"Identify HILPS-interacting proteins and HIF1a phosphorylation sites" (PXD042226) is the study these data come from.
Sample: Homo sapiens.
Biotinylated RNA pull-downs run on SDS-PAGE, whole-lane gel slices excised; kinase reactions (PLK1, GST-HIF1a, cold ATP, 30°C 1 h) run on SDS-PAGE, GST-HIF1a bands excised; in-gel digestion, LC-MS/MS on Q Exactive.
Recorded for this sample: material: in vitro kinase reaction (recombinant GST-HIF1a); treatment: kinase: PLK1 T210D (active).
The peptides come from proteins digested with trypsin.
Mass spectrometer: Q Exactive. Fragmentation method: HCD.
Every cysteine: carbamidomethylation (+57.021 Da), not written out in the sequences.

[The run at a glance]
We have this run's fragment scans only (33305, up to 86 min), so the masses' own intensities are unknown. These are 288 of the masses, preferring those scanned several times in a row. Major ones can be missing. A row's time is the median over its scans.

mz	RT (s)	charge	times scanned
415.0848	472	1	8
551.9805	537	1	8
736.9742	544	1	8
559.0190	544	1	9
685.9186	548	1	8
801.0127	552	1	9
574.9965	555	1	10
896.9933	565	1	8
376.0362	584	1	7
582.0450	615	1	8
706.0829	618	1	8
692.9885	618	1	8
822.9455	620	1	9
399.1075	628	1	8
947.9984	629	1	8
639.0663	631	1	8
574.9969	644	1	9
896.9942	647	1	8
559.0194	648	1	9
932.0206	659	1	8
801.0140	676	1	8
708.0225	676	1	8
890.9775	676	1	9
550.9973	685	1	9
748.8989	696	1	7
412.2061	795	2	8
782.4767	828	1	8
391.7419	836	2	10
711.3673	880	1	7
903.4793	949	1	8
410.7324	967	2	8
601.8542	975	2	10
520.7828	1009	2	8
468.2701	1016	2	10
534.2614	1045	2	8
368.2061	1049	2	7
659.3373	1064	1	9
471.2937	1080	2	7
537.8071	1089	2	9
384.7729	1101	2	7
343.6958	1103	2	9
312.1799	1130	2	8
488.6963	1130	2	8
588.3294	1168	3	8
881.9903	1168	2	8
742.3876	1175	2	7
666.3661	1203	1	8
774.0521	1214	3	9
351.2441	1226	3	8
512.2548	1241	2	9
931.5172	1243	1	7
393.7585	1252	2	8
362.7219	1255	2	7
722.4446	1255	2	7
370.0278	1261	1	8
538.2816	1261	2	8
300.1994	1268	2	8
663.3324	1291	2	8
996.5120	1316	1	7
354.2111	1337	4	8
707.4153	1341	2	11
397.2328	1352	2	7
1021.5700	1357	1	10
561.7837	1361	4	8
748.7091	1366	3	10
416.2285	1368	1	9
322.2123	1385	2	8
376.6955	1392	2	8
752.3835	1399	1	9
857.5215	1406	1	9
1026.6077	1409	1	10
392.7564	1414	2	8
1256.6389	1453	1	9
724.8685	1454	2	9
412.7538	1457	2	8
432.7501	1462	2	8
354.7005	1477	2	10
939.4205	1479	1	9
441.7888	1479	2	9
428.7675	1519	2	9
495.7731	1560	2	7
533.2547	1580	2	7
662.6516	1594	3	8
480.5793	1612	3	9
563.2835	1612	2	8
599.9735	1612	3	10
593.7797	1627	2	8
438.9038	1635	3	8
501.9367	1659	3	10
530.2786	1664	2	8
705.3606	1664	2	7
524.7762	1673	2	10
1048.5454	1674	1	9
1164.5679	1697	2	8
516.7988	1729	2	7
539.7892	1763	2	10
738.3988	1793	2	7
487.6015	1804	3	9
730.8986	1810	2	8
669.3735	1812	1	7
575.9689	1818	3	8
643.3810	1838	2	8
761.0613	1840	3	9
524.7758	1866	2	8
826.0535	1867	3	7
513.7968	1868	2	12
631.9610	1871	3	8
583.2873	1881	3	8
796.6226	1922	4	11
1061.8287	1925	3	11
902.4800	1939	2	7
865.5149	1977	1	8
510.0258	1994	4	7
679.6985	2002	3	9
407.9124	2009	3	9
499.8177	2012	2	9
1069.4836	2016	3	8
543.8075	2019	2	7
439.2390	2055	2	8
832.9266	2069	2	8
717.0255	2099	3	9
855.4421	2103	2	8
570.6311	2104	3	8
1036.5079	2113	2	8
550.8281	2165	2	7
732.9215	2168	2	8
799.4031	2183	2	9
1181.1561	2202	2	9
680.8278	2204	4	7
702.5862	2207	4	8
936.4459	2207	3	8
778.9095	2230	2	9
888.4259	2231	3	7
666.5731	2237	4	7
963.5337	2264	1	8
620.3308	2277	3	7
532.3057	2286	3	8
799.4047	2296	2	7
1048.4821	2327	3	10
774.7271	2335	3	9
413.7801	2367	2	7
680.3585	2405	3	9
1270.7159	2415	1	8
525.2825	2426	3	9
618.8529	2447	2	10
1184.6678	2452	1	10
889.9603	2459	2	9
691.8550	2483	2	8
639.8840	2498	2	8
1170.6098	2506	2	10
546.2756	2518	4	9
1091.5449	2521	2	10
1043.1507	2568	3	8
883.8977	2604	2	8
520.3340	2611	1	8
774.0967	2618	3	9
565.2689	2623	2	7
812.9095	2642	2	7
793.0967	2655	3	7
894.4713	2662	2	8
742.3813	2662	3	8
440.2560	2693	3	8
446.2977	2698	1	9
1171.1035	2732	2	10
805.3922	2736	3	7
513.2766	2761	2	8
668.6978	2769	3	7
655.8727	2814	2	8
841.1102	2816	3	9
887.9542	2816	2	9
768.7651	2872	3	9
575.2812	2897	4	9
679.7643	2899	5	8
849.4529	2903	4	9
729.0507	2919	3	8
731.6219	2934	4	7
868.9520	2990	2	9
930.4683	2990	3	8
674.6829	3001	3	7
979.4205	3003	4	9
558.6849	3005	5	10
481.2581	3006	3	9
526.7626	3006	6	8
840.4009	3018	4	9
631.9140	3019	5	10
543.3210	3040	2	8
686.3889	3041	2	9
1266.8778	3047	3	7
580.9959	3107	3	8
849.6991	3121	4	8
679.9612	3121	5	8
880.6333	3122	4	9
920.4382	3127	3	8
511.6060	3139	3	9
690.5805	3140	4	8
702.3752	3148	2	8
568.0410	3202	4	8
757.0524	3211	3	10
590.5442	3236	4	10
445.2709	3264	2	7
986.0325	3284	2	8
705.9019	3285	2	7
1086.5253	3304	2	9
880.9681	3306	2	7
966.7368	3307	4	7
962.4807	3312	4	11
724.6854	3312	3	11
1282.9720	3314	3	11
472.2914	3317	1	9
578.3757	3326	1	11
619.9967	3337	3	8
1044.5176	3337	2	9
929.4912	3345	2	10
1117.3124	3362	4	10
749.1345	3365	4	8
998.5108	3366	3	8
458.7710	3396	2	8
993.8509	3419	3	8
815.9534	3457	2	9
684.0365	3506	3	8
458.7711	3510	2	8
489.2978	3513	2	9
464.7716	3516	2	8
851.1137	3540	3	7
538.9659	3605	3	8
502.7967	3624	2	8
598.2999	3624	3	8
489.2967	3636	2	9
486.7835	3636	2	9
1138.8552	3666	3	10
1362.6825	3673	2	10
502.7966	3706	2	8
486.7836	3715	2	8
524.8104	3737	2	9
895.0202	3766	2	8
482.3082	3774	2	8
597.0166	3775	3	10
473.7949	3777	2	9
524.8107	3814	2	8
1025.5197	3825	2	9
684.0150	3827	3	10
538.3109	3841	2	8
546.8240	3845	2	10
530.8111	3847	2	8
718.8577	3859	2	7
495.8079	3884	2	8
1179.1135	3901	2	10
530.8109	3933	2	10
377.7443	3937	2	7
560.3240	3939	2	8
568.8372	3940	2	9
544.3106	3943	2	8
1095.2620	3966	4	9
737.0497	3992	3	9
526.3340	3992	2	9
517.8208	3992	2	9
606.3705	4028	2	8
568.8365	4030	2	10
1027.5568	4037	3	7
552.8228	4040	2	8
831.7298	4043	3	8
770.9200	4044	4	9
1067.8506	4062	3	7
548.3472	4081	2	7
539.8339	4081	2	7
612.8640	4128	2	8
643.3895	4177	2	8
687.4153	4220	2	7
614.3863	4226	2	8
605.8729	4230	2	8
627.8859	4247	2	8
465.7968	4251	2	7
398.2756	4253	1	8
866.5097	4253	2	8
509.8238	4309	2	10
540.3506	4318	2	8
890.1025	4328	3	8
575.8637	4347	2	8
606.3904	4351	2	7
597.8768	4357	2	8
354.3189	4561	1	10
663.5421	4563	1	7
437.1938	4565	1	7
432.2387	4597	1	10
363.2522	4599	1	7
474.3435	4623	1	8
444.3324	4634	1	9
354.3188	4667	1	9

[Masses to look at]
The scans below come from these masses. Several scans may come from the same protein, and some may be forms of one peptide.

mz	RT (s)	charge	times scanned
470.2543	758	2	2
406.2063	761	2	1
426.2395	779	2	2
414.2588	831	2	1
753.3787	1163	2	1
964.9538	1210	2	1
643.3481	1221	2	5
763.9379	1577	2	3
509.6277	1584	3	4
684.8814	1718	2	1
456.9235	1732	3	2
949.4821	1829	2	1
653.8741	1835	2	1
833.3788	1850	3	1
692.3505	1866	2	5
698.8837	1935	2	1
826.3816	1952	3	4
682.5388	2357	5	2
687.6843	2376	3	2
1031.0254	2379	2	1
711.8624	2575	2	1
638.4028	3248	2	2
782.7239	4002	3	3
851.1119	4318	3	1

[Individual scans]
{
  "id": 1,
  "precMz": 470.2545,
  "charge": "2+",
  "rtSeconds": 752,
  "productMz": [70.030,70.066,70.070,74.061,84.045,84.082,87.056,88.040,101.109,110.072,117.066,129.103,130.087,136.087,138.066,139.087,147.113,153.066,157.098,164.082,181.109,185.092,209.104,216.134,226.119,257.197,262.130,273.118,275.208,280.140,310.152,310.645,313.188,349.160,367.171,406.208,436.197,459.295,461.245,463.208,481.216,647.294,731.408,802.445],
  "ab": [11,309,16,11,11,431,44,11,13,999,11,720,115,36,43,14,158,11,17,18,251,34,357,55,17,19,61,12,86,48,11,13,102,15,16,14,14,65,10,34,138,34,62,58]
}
Peptide matches: {"HAASNPSKK": "99%"}
Matched peaks:
| m/z | ion |
|---|---|
| 70.066 | immonium P |
| 84.082 | immonium K-NH3 |
| 87.056 | immonium N |
| 101.109 | immonium K |
| 110.072 | immonium H |
| 129.103 | y1-H2O |
| 130.087 | y1-NH3 |
| 147.113 | y1 |
| 157.098 | internal-PS-CO |
| 181.109 | a2 |
| 185.092 | internal-PS |
| 209.104 | b2 |
| 216.134 | internal-SK |
| 257.197 | y2-H2O |
| 262.130 | b3-H2O |
| 273.118 | internal-ASN |
| 275.208 | y2 |
| 280.140 | b3 |
| 313.188 | internal-PSK |
| 349.160 | b4-H2O |
| 367.171 | b4 |
| 459.295 | y4 |
| 461.245 | precursor-H2O++ |
| 463.208 | b5-H2O |
| 481.216 | b5 |
| 647.294 | b7-H2O |
| 731.408 | y7 |
| 802.445 | y8 |

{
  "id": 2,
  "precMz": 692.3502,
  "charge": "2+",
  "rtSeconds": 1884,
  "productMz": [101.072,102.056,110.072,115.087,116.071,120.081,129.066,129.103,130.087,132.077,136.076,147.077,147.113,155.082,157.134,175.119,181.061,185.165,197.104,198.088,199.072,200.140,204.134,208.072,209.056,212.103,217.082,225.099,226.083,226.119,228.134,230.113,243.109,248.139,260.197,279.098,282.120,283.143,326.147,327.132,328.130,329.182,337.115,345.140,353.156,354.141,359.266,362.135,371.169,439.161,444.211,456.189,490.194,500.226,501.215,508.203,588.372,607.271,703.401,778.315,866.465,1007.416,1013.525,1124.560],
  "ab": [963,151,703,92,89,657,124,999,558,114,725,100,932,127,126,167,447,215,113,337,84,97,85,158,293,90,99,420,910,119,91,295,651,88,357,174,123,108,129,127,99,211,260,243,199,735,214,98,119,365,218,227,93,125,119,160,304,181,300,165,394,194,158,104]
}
Peptide matches: {"QNQFYDTQVIK": "99%"}
Matched peaks:
| m/z | ion |
|---|---|
| 101.072 | a1 |
| 120.081 | immonium F |
| 129.103 | y1-H2O |
| 130.087 | y1-NH3 |
| 136.076 | immonium Y |
| 147.113 | y1 |
| 199.072 | internal-DT-H2O |
| 200.140 | internal-QV-CO |
| 212.103 | internal-TQ-H2O |
| 217.082 | internal-DT |
| 225.099 | b2-H2O |
| 226.083 | b2-NH3 |
| 228.134 | internal-QV |
| 230.113 | internal-TQ |
| 243.109 | b2 |
| 260.197 | y2 |
| 279.098 | internal-YD |
| 327.132 | internal-DTQ-H2O |
| 329.182 | internal-TQV |
| 345.140 | internal-DTQ |
| 353.156 | b3-H2O |
| 354.141 | b3-NH3 |
| 359.266 | y3 |
| 371.169 | b3 |
| 444.211 | internal-DTQV |
| 500.226 | b4-H2O |
| 501.215 | b4-NH3 |
| 508.203 | internal-YDTQ |
| 588.372 | y5 |
| 703.401 | y6 |
| 778.315 | b6-H2O |
| 866.465 | y7 |
| 1007.416 | b8-H2O |
| 1013.525 | y8 |
| 1124.560 | y9-NH3 |

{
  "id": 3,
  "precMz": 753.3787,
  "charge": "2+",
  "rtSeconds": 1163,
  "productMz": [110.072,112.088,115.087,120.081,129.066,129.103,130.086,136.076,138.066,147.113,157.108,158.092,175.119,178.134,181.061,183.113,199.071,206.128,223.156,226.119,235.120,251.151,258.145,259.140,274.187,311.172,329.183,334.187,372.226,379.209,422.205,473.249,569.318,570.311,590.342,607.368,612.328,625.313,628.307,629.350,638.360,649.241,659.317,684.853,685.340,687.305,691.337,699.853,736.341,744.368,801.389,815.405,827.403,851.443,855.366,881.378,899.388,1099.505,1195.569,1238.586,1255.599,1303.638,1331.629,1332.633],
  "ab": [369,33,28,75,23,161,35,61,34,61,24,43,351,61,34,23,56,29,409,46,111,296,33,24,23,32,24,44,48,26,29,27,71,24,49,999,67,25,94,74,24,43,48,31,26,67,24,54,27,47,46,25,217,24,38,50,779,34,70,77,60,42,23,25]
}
Peptide matches: {"HLPSTEPDPHVVR, carrying a sodium ion in place of a proton (+21.982 Da) at an undetermined site": "90%"}
Matched peaks:
| m/z | ion |
|---|---|
| 110.072 | immonium H |
| 112.088 | immonium R-NH3 |
| 157.108 | y1-H2O |
| 158.092 | y1-NH3 |
| 175.119 | y1 |
| 223.156 | a2 |
| 235.120 | internal-PH |
| 251.151 | b2 |
| 274.187 | y2 |
| 334.187 | internal-PHV |
| 590.342 | y5-NH3 |
| 607.368 | y5 |
| 628.307 | y11++ |
| 649.241 | internal-PSTEPD[+21.9819] |
| 684.853 | y12++ |
| 881.378 | b8-H2O |
| 899.388 | b8 |
| 1238.586 | y11-NH3 |
| 1255.599 | y11 |
| 1303.638 | a12 |
| 1331.629 | b12 |
| 1332.633 | b12 isotope |

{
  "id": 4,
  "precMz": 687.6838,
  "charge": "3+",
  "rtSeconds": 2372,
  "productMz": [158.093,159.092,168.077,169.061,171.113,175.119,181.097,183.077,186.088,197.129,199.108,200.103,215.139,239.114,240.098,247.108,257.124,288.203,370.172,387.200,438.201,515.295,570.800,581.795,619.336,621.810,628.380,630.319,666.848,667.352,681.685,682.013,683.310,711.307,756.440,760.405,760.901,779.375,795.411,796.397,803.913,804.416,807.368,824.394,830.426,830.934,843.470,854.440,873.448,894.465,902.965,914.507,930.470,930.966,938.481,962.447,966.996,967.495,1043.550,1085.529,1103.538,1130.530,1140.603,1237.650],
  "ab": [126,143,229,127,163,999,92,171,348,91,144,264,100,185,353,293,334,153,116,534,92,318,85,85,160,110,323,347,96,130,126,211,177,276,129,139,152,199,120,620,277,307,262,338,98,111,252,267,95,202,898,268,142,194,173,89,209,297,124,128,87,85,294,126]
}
Peptide matches: none found

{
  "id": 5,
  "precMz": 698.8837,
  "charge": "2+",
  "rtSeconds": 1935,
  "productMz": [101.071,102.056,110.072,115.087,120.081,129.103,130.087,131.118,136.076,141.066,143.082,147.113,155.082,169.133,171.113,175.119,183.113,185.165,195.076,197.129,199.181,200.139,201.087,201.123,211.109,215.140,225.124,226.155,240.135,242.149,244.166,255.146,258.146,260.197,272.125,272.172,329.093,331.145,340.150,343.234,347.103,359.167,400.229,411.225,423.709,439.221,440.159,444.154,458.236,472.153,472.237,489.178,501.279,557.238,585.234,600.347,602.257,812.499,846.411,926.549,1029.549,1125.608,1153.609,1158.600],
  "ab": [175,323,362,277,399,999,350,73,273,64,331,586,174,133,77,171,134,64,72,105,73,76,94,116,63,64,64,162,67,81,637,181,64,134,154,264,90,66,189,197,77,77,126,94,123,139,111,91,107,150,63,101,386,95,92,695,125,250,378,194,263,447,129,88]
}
Peptide matches: {"SRDVPSFGPPIPK": "85%", "SDRVPSFGPPIPK": "10%"}
Matched peaks (top candidate):
| m/z | ion |
|---|---|
| 120.081 | immonium F |
| 129.103 | y1-H2O |
| 130.087 | y1-NH3 |
| 147.113 | y1 |
| 226.155 | y2-H2O |
| 244.166 | y2 |
| 359.167 | b3 |
| 423.709 | b8++ |
| 458.236 | b4 |
| 472.237 | b9++ |
| 846.411 | b8 |
| 1125.608 | a11 |
| 1153.609 | b11 |

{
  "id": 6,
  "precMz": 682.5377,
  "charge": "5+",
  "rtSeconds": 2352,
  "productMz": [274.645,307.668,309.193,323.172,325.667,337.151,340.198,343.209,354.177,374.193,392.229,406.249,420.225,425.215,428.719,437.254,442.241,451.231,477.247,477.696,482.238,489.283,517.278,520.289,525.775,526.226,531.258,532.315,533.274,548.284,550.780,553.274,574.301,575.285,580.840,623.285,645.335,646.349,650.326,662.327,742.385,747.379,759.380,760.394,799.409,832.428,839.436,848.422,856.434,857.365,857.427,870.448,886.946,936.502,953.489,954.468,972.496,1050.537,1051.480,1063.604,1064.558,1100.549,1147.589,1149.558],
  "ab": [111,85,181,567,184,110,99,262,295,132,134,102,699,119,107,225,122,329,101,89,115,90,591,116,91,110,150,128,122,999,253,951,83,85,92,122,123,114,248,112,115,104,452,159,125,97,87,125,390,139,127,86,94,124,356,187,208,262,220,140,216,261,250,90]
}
Peptide matches: {"APQQQPPPQQPPPPQPPPQQPPPPPSYS[+79.9663]PAR": "85%", "APQQQPPPQQPPPPQPPPQQPPPPPS[+79.9663]YSPAR": "10%"}
Matched peaks (top candidate):
| m/z | ion |
|---|---|
| 323.172 | internal-QPP |
| 343.209 | y3 |
| 354.177 | internal-PQQ |
| 420.225 | internal-QPPP |
| 425.215 | b4 |
| 428.719 | y8-H3PO4++ |
| 451.231 | internal-QQPP |
| 477.247 | y9-H3PO4++ |
| 482.238 | internal-PQQQ |
| 517.278 | internal-PPPPQ |
| 525.775 | y10-H3PO4++ |
| 548.284 | internal-PPPQQ |
| 553.274 | b5 |
| 574.301 | y11-H3PO4++ |
| 623.285 | y11++ |
| 645.335 | internal-PPPQQP |
| 650.326 | b6 |
| 662.327 | y6-H3PO4 |
| 747.379 | b7 |
| 759.380 | y7-H3PO4 |
| 799.409 | y15-H3PO4++ |
| 856.434 | y8-H3PO4 |
| 953.489 | y9-H3PO4 |
| 972.496 | b9 |
| 1050.537 | y10-H3PO4 |
| 1100.549 | b10 |
| 1147.589 | y11-H3PO4 |

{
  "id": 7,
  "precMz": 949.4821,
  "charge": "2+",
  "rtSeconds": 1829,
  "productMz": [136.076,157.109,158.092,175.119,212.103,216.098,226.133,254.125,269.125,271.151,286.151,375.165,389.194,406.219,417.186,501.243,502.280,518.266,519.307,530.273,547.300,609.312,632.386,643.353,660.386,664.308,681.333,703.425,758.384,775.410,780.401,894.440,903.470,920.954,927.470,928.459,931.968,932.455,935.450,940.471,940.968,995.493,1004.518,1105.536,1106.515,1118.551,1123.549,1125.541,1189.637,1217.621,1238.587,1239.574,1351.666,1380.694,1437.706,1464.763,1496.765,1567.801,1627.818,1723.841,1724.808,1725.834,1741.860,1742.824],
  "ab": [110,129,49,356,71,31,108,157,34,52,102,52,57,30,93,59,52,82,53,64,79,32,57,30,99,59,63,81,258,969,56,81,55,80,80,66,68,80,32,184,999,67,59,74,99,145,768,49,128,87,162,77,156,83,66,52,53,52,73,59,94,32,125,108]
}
Peptide matches: {"RNYILDQTNVYGSAQR": "99%"}
Matched peaks:
| m/z | ion |
|---|---|
| 136.076 | immonium Y |
| 157.109 | y1-H2O |
| 158.092 | y1-NH3 |
| 175.119 | y1 |
| 216.098 | internal-TN |
| 254.125 | b2-NH3 |
| 271.151 | b2 |
| 286.151 | y2-NH3 |
| 406.219 | a3 |
| 417.186 | b3-NH3 |
| 501.243 | y5-NH3 |
| 518.266 | y5 |
| 519.307 | a4 |
| 530.273 | b4-NH3 |
| 547.300 | b4 |
| 609.312 | b10++ |
| 632.386 | a5 |
| 643.353 | b5-NH3 |
| 660.386 | b5 |
| 664.308 | y6-NH3 |
| 681.333 | y6 |
| 758.384 | b6-NH3 |
| 775.410 | b6 |
| 780.401 | y7 |
| 894.440 | y8 |
| 903.470 | b7 |
| 940.471 | precursor-H2O++ |
| 940.968 | precursor-NH3++ |
| 995.493 | y9 |
| 1004.518 | b8 |
| 1105.536 | y10-H2O |
| 1106.515 | y10-NH3 |
| 1118.551 | b9 |
| 1123.549 | y10 |
| 1189.637 | a10 |
| 1217.621 | b10 |
| 1238.587 | y11 |
| 1351.666 | y12 |
| 1380.694 | b11 |
| 1437.706 | b12 |
| 1464.763 | y13 |
| 1627.818 | y14 |
| 1723.841 | b15 |
| 1724.808 | y15-NH3 |
| 1741.860 | y15 |

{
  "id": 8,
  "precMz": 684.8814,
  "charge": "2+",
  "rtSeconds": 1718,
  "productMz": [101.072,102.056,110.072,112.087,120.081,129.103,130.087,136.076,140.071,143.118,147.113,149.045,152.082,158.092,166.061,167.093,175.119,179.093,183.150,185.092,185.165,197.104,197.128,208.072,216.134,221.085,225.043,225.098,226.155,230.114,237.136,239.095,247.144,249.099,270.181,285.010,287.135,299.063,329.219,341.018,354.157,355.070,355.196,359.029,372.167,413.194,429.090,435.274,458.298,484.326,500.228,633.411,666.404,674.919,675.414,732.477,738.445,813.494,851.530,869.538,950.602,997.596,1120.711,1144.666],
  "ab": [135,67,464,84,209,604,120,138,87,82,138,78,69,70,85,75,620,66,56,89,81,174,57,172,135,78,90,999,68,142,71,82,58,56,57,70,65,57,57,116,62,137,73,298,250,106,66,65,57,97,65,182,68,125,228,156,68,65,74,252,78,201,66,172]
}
Peptide matches: {"SHFQHVFVIVR": "50%"}
Matched peaks:
| m/z | ion |
|---|---|
| 101.072 | immonium Q |
| 110.072 | immonium H |
| 112.087 | immonium R-NH3 |
| 120.081 | immonium F |
| 158.092 | y1-NH3 |
| 175.119 | y1 |
| 197.104 | a2 |
| 225.098 | b2 |
| 237.136 | internal-HV |
| 247.144 | internal-VF |
| 354.157 | b3-H2O |
| 372.167 | b3 |
| 413.194 | internal-HFQ |
| 435.274 | y7++ |
| 500.228 | b4 |
| 633.411 | y5 |
| 732.477 | y6 |
| 869.538 | y7 |
| 997.596 | y8 |
| 1144.666 | y9 |

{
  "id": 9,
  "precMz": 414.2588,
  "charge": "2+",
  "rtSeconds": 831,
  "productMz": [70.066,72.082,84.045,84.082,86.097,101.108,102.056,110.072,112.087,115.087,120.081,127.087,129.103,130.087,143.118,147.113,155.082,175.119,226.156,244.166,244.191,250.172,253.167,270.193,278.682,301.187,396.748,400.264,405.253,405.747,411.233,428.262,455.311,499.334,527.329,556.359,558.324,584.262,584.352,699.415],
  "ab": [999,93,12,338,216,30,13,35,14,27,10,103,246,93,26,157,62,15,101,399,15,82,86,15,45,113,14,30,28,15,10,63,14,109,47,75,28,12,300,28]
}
Peptide matches: {"IRGTVGPK": "99%"}
Matched peaks:
| m/z | ion |
|---|---|
| 70.066 | immonium P |
| 72.082 | immonium V |
| 84.082 | immonium K-NH3 |
| 86.097 | immonium L/I |
| 101.108 | immonium K |
| 112.087 | immonium R-NH3 |
| 127.087 | internal-GP-CO |
| 129.103 | y1-H2O |
| 130.087 | y1-NH3 |
| 147.113 | y1 |
| 155.082 | internal-GP |
| 226.156 | y2-H2O |
| 244.166 | y2 |
| 253.167 | b2-NH3 |
| 270.193 | b2 |
| 301.187 | y3 |
| 405.253 | precursor-H2O++ |
| 405.747 | precursor-NH3++ |
| 411.233 | b4-NH3 |
| 428.262 | b4 |
| 499.334 | a5 |
| 527.329 | b5 |
| 556.359 | a6 |
| 558.324 | y6 |
| 584.352 | b6 |

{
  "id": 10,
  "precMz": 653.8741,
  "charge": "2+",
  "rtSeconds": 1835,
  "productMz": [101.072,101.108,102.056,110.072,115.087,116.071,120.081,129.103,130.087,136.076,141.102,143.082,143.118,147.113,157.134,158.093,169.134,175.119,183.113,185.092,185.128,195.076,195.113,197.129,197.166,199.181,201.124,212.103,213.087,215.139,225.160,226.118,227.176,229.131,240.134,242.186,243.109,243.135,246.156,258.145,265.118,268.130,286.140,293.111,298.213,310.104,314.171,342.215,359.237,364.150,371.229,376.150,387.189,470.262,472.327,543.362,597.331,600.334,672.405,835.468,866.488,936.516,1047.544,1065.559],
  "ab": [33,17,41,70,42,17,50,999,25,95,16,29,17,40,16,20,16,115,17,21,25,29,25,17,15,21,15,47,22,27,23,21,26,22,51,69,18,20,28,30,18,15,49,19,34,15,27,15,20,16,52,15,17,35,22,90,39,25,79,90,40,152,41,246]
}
Peptide matches: {"LKETYEALLAR": "99%"}
Matched peaks:
| m/z | ion |
|---|---|
| 101.108 | immonium K |
| 102.056 | immonium E |
| 136.076 | immonium Y |
| 158.093 | y1-NH3 |
| 175.119 | y1 |
| 225.160 | b2-NH3 |
| 229.131 | y2-NH3 |
| 242.186 | b2 |
| 246.156 | y2 |
| 298.213 | internal-ALL |
| 314.171 | internal-EAL |
| 342.215 | y3-NH3 |
| 359.237 | y3 |
| 364.150 | internal-YEA |
| 371.229 | b3 |
| 472.327 | y4 |
| 543.362 | y5 |
| 597.331 | y10++ |
| 672.405 | y6 |
| 835.468 | y7 |
| 936.516 | y8 |
| 1047.544 | y9-H2O |
| 1065.559 | y9 |

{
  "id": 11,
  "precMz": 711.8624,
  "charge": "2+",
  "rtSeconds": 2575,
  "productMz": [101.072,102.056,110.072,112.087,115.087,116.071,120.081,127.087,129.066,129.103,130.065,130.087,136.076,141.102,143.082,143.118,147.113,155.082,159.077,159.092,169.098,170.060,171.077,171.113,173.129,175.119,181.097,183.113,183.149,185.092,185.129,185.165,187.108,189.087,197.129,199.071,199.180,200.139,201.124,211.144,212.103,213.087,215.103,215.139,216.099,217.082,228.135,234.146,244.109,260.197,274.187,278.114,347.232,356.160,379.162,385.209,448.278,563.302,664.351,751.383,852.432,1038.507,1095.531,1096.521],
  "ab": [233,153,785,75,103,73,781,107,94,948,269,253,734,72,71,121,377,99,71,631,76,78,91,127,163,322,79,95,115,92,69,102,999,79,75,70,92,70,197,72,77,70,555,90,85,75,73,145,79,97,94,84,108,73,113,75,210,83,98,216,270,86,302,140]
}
Peptide matches: {"DVIGWTSTDTSLK": "99%"}
Matched peaks:
| m/z | ion |
|---|---|
| 129.103 | y1-H2O |
| 130.087 | y1-NH3 |
| 147.113 | y1 |
| 159.092 | immonium W |
| 187.108 | a2 |
| 215.103 | b2 |
| 260.197 | y2 |
| 347.232 | y3 |
| 385.209 | b4 |
| 448.278 | y4 |
| 563.302 | y5 |
| 664.351 | y6 |
| 751.383 | y7 |
| 852.432 | y8 |
| 1038.507 | y9 |
| 1095.531 | y10 |

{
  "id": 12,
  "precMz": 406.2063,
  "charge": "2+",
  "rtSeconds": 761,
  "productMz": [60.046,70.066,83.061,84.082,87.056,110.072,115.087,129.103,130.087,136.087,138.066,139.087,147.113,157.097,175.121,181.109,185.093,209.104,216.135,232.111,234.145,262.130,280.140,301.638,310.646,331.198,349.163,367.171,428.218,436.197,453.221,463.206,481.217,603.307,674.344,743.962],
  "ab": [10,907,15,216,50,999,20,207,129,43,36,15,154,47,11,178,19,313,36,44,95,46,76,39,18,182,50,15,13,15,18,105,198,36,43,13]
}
Relative to scan 1, this peptide measures about 128.10 Da lighter. Shared peaks include scan 1's b2, b3, b4, b5 and y1. Moved by the same mass: that scan's y4 to 331.198 (y3 here), y7 to 603.307 (y6 here), y8 to 674.344 (y7 here).
Peptide matches: {"HAASNPSK": "99%"}
Matched peaks:
| m/z | ion |
|---|---|
| 60.046 | immonium S |
| 70.066 | immonium P |
| 84.082 | immonium K-NH3 |
| 87.056 | immonium N |
| 110.072 | immonium H |
| 129.103 | y1-H2O |
| 130.087 | y1-NH3 |
| 147.113 | y1 |
| 157.097 | internal-PS-CO |
| 181.109 | a2 |
| 185.093 | internal-PS |
| 209.104 | b2 |
| 216.135 | y2-H2O |
| 234.145 | y2 |
| 262.130 | b3-H2O |
| 280.140 | b3 |
| 331.198 | y3 |
| 349.163 | b4-H2O |
| 367.171 | b4 |
| 428.218 | y4-NH3 |
| 453.221 | a5 |
| 463.206 | b5-H2O |
| 481.217 | b5 |
| 603.307 | y6 |
| 674.344 | y7 |

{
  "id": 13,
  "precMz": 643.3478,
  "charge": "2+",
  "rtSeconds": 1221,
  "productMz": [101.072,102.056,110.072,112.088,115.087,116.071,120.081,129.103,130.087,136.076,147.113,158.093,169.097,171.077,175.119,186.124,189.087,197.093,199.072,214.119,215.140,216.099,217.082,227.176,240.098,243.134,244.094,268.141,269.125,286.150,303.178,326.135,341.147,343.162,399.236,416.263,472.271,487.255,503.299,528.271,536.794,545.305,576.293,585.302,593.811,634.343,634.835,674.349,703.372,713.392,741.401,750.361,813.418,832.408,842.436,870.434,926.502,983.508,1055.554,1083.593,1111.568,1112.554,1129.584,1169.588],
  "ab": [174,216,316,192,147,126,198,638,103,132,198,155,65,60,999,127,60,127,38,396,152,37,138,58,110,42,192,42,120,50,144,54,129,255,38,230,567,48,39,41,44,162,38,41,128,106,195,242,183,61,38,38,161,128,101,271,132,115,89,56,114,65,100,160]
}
Peptide matches: {"VNELREELQR": "99%"}
Matched peaks:
| m/z | ion |
|---|---|
| 101.072 | immonium Q |
| 102.056 | immonium E |
| 112.088 | immonium R-NH3 |
| 158.093 | y1-NH3 |
| 175.119 | y1 |
| 186.124 | a2 |
| 197.093 | b2-NH3 |
| 214.119 | b2 |
| 215.140 | internal-EL-CO |
| 216.099 | internal-NE-CO |
| 243.134 | internal-EL |
| 244.094 | internal-NE |
| 286.150 | y2-NH3 |
| 303.178 | y2 |
| 326.135 | b3-NH3 |
| 343.162 | b3 |
| 399.236 | y3-NH3 |
| 416.263 | y3 |
| 472.271 | y7++ |
| 536.794 | y8++ |
| 545.305 | y4 |
| 585.302 | y9-NH3++ |
| 593.811 | y9++ |
| 634.343 | precursor-H2O++ |
| 634.835 | precursor-NH3++ |
| 674.349 | y5 |
| 813.418 | y6-NH3 |
| 842.436 | a7 |
| 870.434 | b7 |
| 926.502 | y7-NH3 |
| 983.508 | b8 |
| 1055.554 | y8-NH3 |
| 1111.568 | b9 |
| 1169.588 | y9-NH3 |

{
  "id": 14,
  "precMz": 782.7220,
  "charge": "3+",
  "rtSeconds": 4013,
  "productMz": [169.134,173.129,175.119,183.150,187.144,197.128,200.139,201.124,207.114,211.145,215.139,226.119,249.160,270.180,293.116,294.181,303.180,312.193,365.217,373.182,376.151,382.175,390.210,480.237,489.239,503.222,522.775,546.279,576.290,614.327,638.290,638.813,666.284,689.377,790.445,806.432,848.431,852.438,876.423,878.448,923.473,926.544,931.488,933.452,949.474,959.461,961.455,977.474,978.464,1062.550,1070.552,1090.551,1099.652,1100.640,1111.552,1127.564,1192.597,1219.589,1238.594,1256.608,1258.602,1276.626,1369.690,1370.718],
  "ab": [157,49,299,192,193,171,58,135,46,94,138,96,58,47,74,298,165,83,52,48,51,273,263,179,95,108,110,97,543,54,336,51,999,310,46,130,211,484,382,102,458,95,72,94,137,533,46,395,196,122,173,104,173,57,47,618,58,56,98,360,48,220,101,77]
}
Peptide matches: {"DRSSGYPLTIEGFAYLWSGAR": "99%"}
Matched peaks:
| m/z | ion |
|---|---|
| 175.119 | y1 |
| 183.150 | internal-PL-CO |
| 187.144 | internal-LT-CO |
| 197.128 | internal-LT-H2O |
| 211.145 | internal-PL |
| 215.139 | internal-LT |
| 294.181 | internal-PLT-H2O |
| 303.180 | y3 |
| 312.193 | internal-PLT |
| 373.182 | y4-NH3 |
| 382.175 | b7++ |
| 390.210 | y4 |
| 480.237 | b9-H2O++ |
| 489.239 | b9++ |
| 503.222 | b5 |
| 576.290 | y5 |
| 638.290 | a6 |
| 638.813 | b12++ |
| 666.284 | b6 |
| 689.377 | y6 |
| 848.431 | a8 |
| 852.438 | y7 |
| 876.423 | b8 |
| 923.473 | y8 |
| 949.474 | a9 |
| 959.461 | b9-H2O |
| 977.474 | b9 |
| 1070.552 | y9 |
| 1090.551 | b10 |
| 1127.564 | y10 |
| 1219.589 | b11 |
| 1238.594 | y11-H2O |
| 1256.608 | y11 |
| 1258.602 | b12-H2O |
| 1276.626 | b12 |
| 1369.690 | y12 |

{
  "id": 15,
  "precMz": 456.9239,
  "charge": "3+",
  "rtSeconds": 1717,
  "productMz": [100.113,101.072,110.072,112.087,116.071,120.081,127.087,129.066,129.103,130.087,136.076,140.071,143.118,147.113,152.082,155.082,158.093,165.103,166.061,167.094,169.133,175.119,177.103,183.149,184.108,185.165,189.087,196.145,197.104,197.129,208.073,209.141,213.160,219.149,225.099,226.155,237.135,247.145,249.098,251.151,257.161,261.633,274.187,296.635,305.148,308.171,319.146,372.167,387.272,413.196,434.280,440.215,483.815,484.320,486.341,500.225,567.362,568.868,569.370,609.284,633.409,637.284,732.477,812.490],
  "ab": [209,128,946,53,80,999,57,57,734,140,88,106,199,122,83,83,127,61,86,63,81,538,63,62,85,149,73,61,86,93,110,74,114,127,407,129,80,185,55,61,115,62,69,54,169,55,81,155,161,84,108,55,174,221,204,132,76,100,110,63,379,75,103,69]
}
Peptide matches: {"SHFQHVFVIVR": "95%"}
Matched peaks:
| m/z | ion |
|---|---|
| 101.072 | immonium Q |
| 110.072 | immonium H |
| 112.087 | immonium R-NH3 |
| 120.081 | immonium F |
| 158.093 | y1-NH3 |
| 175.119 | y1 |
| 185.165 | internal-VI-CO |
| 197.104 | a2 |
| 209.141 | internal-HV-CO |
| 213.160 | internal-VI |
| 219.149 | internal-VF-CO |
| 225.099 | b2 |
| 237.135 | internal-HV |
| 247.145 | internal-VF |
| 257.161 | y2-NH3 |
| 274.187 | y2 |
| 319.146 | b5++ |
| 372.167 | b3 |
| 387.272 | y3 |
| 413.196 | internal-HFQ |
| 486.341 | y4 |
| 500.225 | b4 |
| 633.409 | y5 |
| 637.284 | b5 |
| 732.477 | y6 |

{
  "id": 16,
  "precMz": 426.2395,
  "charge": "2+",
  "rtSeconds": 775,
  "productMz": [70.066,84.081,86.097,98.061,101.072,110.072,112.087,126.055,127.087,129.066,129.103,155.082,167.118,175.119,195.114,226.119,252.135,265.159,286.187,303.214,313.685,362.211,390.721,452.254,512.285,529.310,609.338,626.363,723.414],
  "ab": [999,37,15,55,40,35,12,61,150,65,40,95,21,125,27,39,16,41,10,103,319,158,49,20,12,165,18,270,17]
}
Peptide matches: {"AGPPPEKR": "99%"}
Matched peaks:
| m/z | ion |
|---|---|
| 70.066 | immonium P |
| 84.081 | immonium K-NH3 |
| 101.072 | a2 |
| 112.087 | immonium R-NH3 |
| 127.087 | internal-GP-CO |
| 129.066 | b2 |
| 155.082 | internal-GP |
| 167.118 | internal-PP-CO |
| 175.119 | y1 |
| 195.114 | internal-PP |
| 226.119 | b3 |
| 252.135 | internal-GPP |
| 265.159 | y4++ |
| 286.187 | y2-NH3 |
| 303.214 | y2 |
| 313.685 | y5++ |
| 362.211 | y6++ |
| 390.721 | y7++ |
| 452.254 | internal-PPEK |
| 512.285 | y4-NH3 |
| 529.310 | y4 |
| 609.338 | y5-NH3 |
| 626.363 | y5 |
| 723.414 | y6 |

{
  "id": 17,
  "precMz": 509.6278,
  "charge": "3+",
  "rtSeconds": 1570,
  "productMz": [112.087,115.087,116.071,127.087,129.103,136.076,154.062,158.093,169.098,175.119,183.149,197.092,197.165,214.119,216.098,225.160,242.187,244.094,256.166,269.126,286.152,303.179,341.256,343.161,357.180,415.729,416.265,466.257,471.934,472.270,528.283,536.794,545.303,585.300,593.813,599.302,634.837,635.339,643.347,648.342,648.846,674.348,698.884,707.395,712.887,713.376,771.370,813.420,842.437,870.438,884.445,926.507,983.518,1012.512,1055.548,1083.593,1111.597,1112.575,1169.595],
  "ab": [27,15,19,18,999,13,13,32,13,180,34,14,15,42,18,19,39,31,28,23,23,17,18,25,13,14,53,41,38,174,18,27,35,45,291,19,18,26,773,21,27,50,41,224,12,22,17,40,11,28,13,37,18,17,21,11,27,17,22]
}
Compared with scan 13, this peptide measures about 241.18 Da heavier. Recurring here: scan 13's y1, y2, y3, y4, y5, y7++, y8++ and y9++.
Peptide matches: {"LKVNELREELQR": "99%"}
Matched peaks:
| m/z | ion |
|---|---|
| 112.087 | immonium R-NH3 |
| 158.093 | y1-NH3 |
| 175.119 | y1 |
| 214.119 | internal-VN |
| 216.098 | internal-NE-CO |
| 225.160 | b2-NH3 |
| 242.187 | b2 |
| 244.094 | internal-NE |
| 286.152 | y2-NH3 |
| 303.179 | y2 |
| 341.256 | b3 |
| 343.161 | internal-VNE |
| 357.180 | internal-NEL |
| 415.729 | y6++ |
| 416.265 | y3 |
| 471.934 | y11+++ |
| 472.270 | y7++ |
| 528.283 | y4-NH3 |
| 536.794 | y8++ |
| 545.303 | y4 |
| 585.300 | y9-NH3++ |
| 593.813 | y9++ |
| 634.837 | y10-NH3++ |
| 635.339 | y10-NH3++ isotope |
| 643.347 | y10++ |
| 674.348 | y5 |
| 698.884 | y11-NH3++ |
| 707.395 | y11++ |
| 813.420 | y6-NH3 |
| 926.507 | y7-NH3 |
| 1055.548 | y8-NH3 |
| 1169.595 | y9-NH3 |

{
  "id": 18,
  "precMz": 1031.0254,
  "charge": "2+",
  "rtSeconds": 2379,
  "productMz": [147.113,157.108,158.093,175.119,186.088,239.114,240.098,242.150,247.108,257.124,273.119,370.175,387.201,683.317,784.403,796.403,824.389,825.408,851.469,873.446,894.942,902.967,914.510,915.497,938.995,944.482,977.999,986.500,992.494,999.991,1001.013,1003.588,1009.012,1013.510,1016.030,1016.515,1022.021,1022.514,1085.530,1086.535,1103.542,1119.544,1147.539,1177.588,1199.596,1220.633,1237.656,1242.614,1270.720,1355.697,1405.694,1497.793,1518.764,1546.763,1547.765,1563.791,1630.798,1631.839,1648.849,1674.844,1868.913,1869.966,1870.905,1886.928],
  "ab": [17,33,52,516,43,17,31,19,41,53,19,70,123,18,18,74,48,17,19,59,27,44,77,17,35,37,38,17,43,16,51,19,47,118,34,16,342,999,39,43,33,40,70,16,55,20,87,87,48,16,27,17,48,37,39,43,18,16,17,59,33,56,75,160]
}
Peptide matches: no confident match

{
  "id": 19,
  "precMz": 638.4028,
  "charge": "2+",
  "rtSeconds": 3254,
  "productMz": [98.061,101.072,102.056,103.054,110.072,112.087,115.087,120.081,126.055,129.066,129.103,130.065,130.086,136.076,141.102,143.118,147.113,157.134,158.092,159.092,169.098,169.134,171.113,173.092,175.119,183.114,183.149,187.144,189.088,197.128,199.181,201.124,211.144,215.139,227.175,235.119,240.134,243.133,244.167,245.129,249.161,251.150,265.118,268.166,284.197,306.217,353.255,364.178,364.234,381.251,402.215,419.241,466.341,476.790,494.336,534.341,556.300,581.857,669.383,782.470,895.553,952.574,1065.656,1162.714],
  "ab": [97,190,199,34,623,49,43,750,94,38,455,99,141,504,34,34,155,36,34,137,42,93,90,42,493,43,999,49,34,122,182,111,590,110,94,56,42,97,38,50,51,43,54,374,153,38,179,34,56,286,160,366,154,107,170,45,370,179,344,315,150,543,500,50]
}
Peptide matches: {"LPLGLLLHPFR": "99%"}
Matched peaks:
| m/z | ion |
|---|---|
| 110.072 | immonium H |
| 112.087 | immonium R-NH3 |
| 120.081 | immonium F |
| 143.118 | internal-LG-CO |
| 158.092 | y1-NH3 |
| 171.113 | internal-LG |
| 175.119 | y1 |
| 183.149 | a2 |
| 199.181 | internal-LL-CO |
| 211.144 | b2 |
| 227.175 | internal-LL |
| 235.119 | internal-HP |
| 245.129 | internal-PF |
| 251.150 | internal-LH |
| 268.166 | internal-PLG |
| 284.197 | internal-LGL |
| 306.217 | b3-H2O |
| 353.255 | a4 |
| 364.234 | internal-LLH |
| 381.251 | b4 |
| 402.215 | y3-NH3 |
| 419.241 | y3 |
| 466.341 | a5 |
| 476.790 | y8++ |
| 494.336 | b5 |
| 556.300 | y4 |
| 581.857 | y10++ |
| 669.383 | y5 |
| 782.470 | y6 |
| 895.553 | y7 |
| 952.574 | y8 |
| 1065.656 | y9 |
| 1162.714 | y10 |

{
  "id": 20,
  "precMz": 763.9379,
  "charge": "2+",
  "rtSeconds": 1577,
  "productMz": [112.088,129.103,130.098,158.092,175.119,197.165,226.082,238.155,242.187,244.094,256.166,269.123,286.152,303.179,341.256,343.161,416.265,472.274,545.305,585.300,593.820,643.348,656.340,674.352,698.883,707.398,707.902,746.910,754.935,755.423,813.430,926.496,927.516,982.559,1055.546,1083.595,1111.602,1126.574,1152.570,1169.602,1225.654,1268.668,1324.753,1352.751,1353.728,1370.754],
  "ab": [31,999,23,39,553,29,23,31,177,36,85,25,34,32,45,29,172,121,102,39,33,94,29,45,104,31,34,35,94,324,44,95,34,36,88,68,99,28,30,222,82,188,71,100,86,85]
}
The same neutral mass as scan 17, in a different charge state and at about the same time. Shared peaks include scan 17's y2, y3, y4, y5, y7++, y9++, y10++ and y11++.
Peptide matches: {"LKVNELREELQR": "99%"}
Matched peaks:
| m/z | ion |
|---|---|
| 112.088 | immonium R-NH3 |
| 158.092 | y1-NH3 |
| 175.119 | y1 |
| 226.082 | internal-NE-H2O |
| 242.187 | b2 |
| 244.094 | internal-NE |
| 286.152 | y2-NH3 |
| 303.179 | y2 |
| 341.256 | b3 |
| 343.161 | internal-VNE |
| 416.265 | y3 |
| 472.274 | y7++ |
| 545.305 | y4 |
| 585.300 | y9-NH3++ |
| 593.820 | y9++ |
| 643.348 | y10++ |
| 656.340 | y5-H2O |
| 674.352 | y5 |
| 698.883 | y11-NH3++ |
| 707.398 | y11++ |
| 707.902 | y11++ isotope |
| 754.935 | precursor-H2O++ |
| 755.423 | precursor-NH3++ |
| 813.430 | y6-NH3 |
| 926.496 | y7-NH3 |
| 982.559 | b8 |
| 1055.546 | y8-NH3 |
| 1111.602 | b9 |
| 1169.602 | y9-NH3 |
| 1268.668 | y10-NH3 |
| 1324.753 | a11 |
| 1352.751 | b11 |

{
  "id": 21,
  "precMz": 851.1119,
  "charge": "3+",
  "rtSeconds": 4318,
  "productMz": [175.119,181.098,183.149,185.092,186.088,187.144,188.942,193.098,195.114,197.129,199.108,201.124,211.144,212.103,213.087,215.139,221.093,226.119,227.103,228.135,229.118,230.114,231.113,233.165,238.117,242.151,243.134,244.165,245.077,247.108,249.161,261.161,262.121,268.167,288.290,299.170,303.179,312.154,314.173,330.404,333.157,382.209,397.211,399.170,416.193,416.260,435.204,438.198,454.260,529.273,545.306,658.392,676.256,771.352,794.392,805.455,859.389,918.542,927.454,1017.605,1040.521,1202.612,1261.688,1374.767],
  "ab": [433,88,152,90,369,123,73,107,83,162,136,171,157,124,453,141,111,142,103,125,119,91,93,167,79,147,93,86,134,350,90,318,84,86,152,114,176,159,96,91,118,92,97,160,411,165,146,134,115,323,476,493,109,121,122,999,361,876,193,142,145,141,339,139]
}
Peptide matches: {"ANFTLPDVGDFLDEVLFIELQR": "99%"}
Matched peaks:
| m/z | ion |
|---|---|
| 175.119 | y1 |
| 183.149 | internal-LP-CO |
| 185.092 | internal-PD-CO |
| 186.088 | b2 |
| 187.144 | internal-TL-CO |
| 197.129 | internal-TL-H2O |
| 201.124 | internal-LD-CO |
| 211.144 | internal-LP |
| 213.087 | internal-PD |
| 215.139 | internal-TL |
| 229.118 | internal-LD |
| 233.165 | internal-FL-CO |
| 242.151 | internal-LQ |
| 243.134 | internal-IE |
| 245.077 | internal-DE |
| 261.161 | internal-FL |
| 262.121 | internal-NF |
| 303.179 | y2 |
| 312.154 | internal-PDV |
| 333.157 | b3 |
| 416.193 | b4-H2O |
| 416.260 | y3 |
| 529.273 | b5-H2O |
| 545.306 | y4 |
| 658.392 | y5 |
| 805.455 | y6 |
| 918.542 | y7 |
| 1017.605 | y8 |
| 1261.688 | y10 |
| 1374.767 | y11 |

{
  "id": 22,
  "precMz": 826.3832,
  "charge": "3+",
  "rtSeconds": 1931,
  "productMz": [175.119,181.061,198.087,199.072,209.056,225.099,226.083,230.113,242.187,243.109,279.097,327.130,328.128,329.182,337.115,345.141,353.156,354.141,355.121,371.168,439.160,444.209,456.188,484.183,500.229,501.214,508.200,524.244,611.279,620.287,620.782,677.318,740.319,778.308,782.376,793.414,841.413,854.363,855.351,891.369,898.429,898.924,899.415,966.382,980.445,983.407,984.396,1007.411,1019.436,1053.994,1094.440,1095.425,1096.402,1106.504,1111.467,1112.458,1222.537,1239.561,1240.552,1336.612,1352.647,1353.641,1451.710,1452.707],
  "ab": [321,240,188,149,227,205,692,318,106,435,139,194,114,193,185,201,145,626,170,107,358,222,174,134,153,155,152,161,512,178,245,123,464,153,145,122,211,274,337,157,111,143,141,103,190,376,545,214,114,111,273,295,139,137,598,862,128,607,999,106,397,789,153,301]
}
Relative to scan 2, the neutral mass is about 1093.44 Da heavier. The peaks in common include that scan's b2 and b3. Shifted by that mass: that scan's y1 to 1240.552 (y10 here), y2 to 1353.641 (y11 here), y3 to 1452.707 (y12 here).
Peptide matches: {"QNQFYDTQVIKQEN[+0.9840]ESGYER": "95%"}
Matched peaks:
| m/z | ion |
|---|---|
| 175.119 | y1 |
| 225.099 | b2-H2O |
| 226.083 | b2-NH3 |
| 230.113 | internal-TQ |
| 242.187 | internal-IK |
| 243.109 | b2 |
| 279.097 | internal-YD |
| 327.130 | internal-DTQ-H2O |
| 329.182 | internal-TQV |
| 345.141 | internal-DTQ |
| 353.156 | b3-H2O |
| 354.141 | b3-NH3 |
| 371.168 | b3 |
| 444.209 | internal-DTQV |
| 484.183 | y8-NH3++ |
| 500.229 | b4-H2O |
| 501.214 | b4-NH3 |
| 524.244 | y4 |
| 611.279 | y5 |
| 620.782 | y10++ |
| 677.318 | y11++ |
| 740.319 | y6 |
| 778.308 | b6-H2O |
| 782.376 | y13-NH3++ |
| 841.413 | y14++ |
| 855.351 | y7 |
| 898.924 | y15++ |
| 966.382 | y8-H2O |
| 980.445 | y16++ |
| 984.396 | y8 |
| 1007.411 | b8-H2O |
| 1053.994 | y17++ |
| 1094.440 | y9-H2O |
| 1095.425 | y9-NH3 |
| 1106.504 | b9-H2O |
| 1112.458 | y9 |
| 1222.537 | y10-H2O |
| 1240.552 | y10 |
| 1336.612 | y11-NH3 |
| 1353.641 | y11 |
| 1452.707 | y12 |

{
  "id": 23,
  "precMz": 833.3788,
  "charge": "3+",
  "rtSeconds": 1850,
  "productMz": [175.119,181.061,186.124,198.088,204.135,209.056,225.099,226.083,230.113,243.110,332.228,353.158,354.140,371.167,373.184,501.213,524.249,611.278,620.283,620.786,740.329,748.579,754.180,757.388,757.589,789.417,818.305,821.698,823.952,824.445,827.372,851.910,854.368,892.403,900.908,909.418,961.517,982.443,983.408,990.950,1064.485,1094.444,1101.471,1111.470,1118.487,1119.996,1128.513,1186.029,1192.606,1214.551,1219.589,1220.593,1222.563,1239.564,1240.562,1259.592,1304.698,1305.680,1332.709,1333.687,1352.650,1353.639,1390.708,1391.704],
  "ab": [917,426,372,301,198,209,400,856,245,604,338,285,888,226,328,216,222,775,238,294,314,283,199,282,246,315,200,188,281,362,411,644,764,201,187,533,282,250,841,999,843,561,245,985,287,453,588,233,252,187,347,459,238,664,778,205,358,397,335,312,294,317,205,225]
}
Compared with scan 22, the neutral mass is about 20.99 Da heavier. Recurring here: scan 22's b2, b3, y1, y4, y5 and y6. Shifted by that mass, divided by the ion's charge: that scan's y15++ to 909.418, y16++ to 990.950, y17++ to 1064.485.
Peptide matches: {"QNQFYDTQVIKQENESGYER with a sodium ion in place of a proton (+21.982 Da) (unlocalised)": "90%"}
Matched peaks:
| m/z | ion |
|---|---|
| 175.119 | y1 |
| 225.099 | b2-H2O |
| 226.083 | b2-NH3 |
| 230.113 | internal-TQ |
| 243.110 | b2 |
| 353.158 | b3-H2O |
| 354.140 | b3-NH3 |
| 371.167 | b3 |
| 501.213 | b4-NH3 |
| 524.249 | y4 |
| 611.278 | y5 |
| 620.283 | y10++ |
| 620.786 | y10++ isotope |
| 740.329 | y6 |
| 818.305 | b6 |
| 827.372 | precursor-H2O+++ |
| 854.368 | y7 |
| 900.908 | y15-NH3++ |
| 909.418 | y15++ |
| 982.443 | y16-NH3++ |
| 983.408 | y8 |
| 990.950 | y16++ |
| 1064.485 | y17++ |
| 1094.444 | y9-NH3 |
| 1111.470 | y9 |
| 1119.996 | y18-NH3++ |
| 1128.513 | y18++ |
| 1239.564 | y10 |
| 1240.562 | y10 isotope |
| 1352.650 | y11 |

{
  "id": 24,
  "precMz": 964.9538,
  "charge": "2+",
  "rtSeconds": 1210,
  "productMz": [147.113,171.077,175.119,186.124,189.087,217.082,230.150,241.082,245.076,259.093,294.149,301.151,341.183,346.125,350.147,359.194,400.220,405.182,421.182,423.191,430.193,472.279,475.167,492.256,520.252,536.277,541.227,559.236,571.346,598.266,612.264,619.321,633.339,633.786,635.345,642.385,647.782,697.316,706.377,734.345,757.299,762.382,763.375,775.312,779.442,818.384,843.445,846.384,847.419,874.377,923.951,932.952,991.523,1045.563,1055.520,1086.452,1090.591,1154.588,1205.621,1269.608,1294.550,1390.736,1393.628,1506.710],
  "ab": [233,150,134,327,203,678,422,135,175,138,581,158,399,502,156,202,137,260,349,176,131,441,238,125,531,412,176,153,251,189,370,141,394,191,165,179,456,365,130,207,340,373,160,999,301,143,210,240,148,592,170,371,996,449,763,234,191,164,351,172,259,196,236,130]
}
Peptide matches: {"TDEEGKDVPDHAVLEM[+15.9949]K": "99%"}
Matched peaks:
| m/z | ion |
|---|---|
| 147.113 | y1 |
| 186.124 | internal-GK |
| 189.087 | a2 |
| 217.082 | b2 |
| 230.150 | y2-CH4SO |
| 241.082 | internal-EE-H2O |
| 245.076 | internal-DE |
| 259.093 | internal-EE |
| 294.149 | y2 |
| 301.151 | internal-GKD |
| 346.125 | b3 |
| 350.147 | internal-PDH |
| 359.194 | y3-CH4SO |
| 400.220 | internal-GKDV |
| 405.182 | y3-H2O |
| 421.182 | internal-PDHA |
| 423.191 | y3 |
| 430.193 | internal-EGKD |
| 472.279 | y4-CH4SO |
| 475.167 | b4 |
| 520.252 | internal-PDHAV |
| 536.277 | y4 |
| 571.346 | y5-CH4SO |
| 612.264 | b11++ |
| 633.339 | internal-PDHAVL |
| 635.345 | y5 |
| 642.385 | y6-CH4SO |
| 647.782 | b12++ |
| 697.316 | b13++ |
| 706.377 | y6 |
| 757.299 | b7-H2O |
| 775.312 | b7 |
| 779.442 | y7-CH4SO |
| 818.384 | b15++ |
| 843.445 | y7 |
| 846.384 | a8 |
| 874.377 | b8 |
| 932.952 | precursor-CH4SO++ |
| 991.523 | y9-CH4SO |
| 1055.520 | y9 |
| 1086.452 | b10 |
| 1090.591 | y10-CH4SO |
| 1154.588 | y10 |
| 1205.621 | y11-CH4SO |
| 1269.608 | y11 |
| 1294.550 | b12 |
| 1390.736 | y13-CH4SO |
| 1393.628 | b13 |
| 1506.710 | b14 |

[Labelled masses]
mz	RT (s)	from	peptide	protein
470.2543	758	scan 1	HAASNPSKK	HNRNPUL1
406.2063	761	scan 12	HAASNPSK	HNRNPUL1
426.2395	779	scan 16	AGPPPEKR	HNRNPUL1
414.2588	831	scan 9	IRGTVGPK	HNRNPUL1
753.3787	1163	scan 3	HLPSTEPDPHVVR with a sodium ion in place of a proton (+21.982 Da); the site is not settled	HNRNPUL1
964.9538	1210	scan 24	TDEEGKDVPDHAVLEM[+15.9949]K	HNRNPUL1
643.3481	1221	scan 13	VNELREELQR	HNRNPUL1
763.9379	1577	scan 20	LKVNELREELQR	HNRNPUL1
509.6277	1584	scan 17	LKVNELREELQR	HNRNPUL1
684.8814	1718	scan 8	SHFQHVFVIVR (uncertain)	SIPA1L1, if the peptide is right
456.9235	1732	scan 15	SHFQHVFVIVR	SIPA1L1
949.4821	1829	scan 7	RNYILDQTNVYGSAQR	HNRNPUL1
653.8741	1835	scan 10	LKETYEALLAR	SMC2
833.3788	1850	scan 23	QNQFYDTQVIKQENESGYER, carrying a sodium ion in place of a proton (+21.982 Da) at an undetermined site	HNRNPUL1
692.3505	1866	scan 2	QNQFYDTQVIK	HNRNPUL1
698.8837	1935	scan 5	SRDVPSFGPPIPK	SIPA1L1
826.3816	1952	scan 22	QNQFYDTQVIKQEN[+0.9840]ESGYER	HNRNPUL1
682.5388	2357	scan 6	APQQQPPPQQPPPPQPPPQQPPPPPSYS[+79.9663]PAR (site uncertain)	HNRNPUL1
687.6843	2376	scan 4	not assigned	-
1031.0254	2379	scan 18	not assigned	-
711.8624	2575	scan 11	DVIGWTSTDTSLK	SIPA1L1
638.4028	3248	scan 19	LPLGLLLHPFR	SEC24B
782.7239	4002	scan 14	DRSSGYPLTIEGFAYLWSGAR	HNRNPUL1
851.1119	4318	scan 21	ANFTLPDVGDFLDEVLFIELQR	HNRNPUL1

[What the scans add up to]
- Scans 1, 2, 3, 6, 7, 9, 12, 13, 14, 16, 17, 20, 21, 22, 23 and 24: 14 peptides of Heterogeneous nuclear ribonucleoprotein U-like protein 1 (HNRNPUL1, Q9BUJ2). These scans cover residues 6-17, 107-126, 227-247, 271-283, 409-416, 441-449, 500-515, 546-584, 601-608 and 691-721 of its 856 residues.
- Scans 5, 11 and 15: 3 peptides of Signal-induced proliferation-associated 1-like protein 1 (SIPA1L1, O43166). These scans cover residues 730-740, 758-770 and 903-915 of its 1804 residues. Scan 8 may belong here too.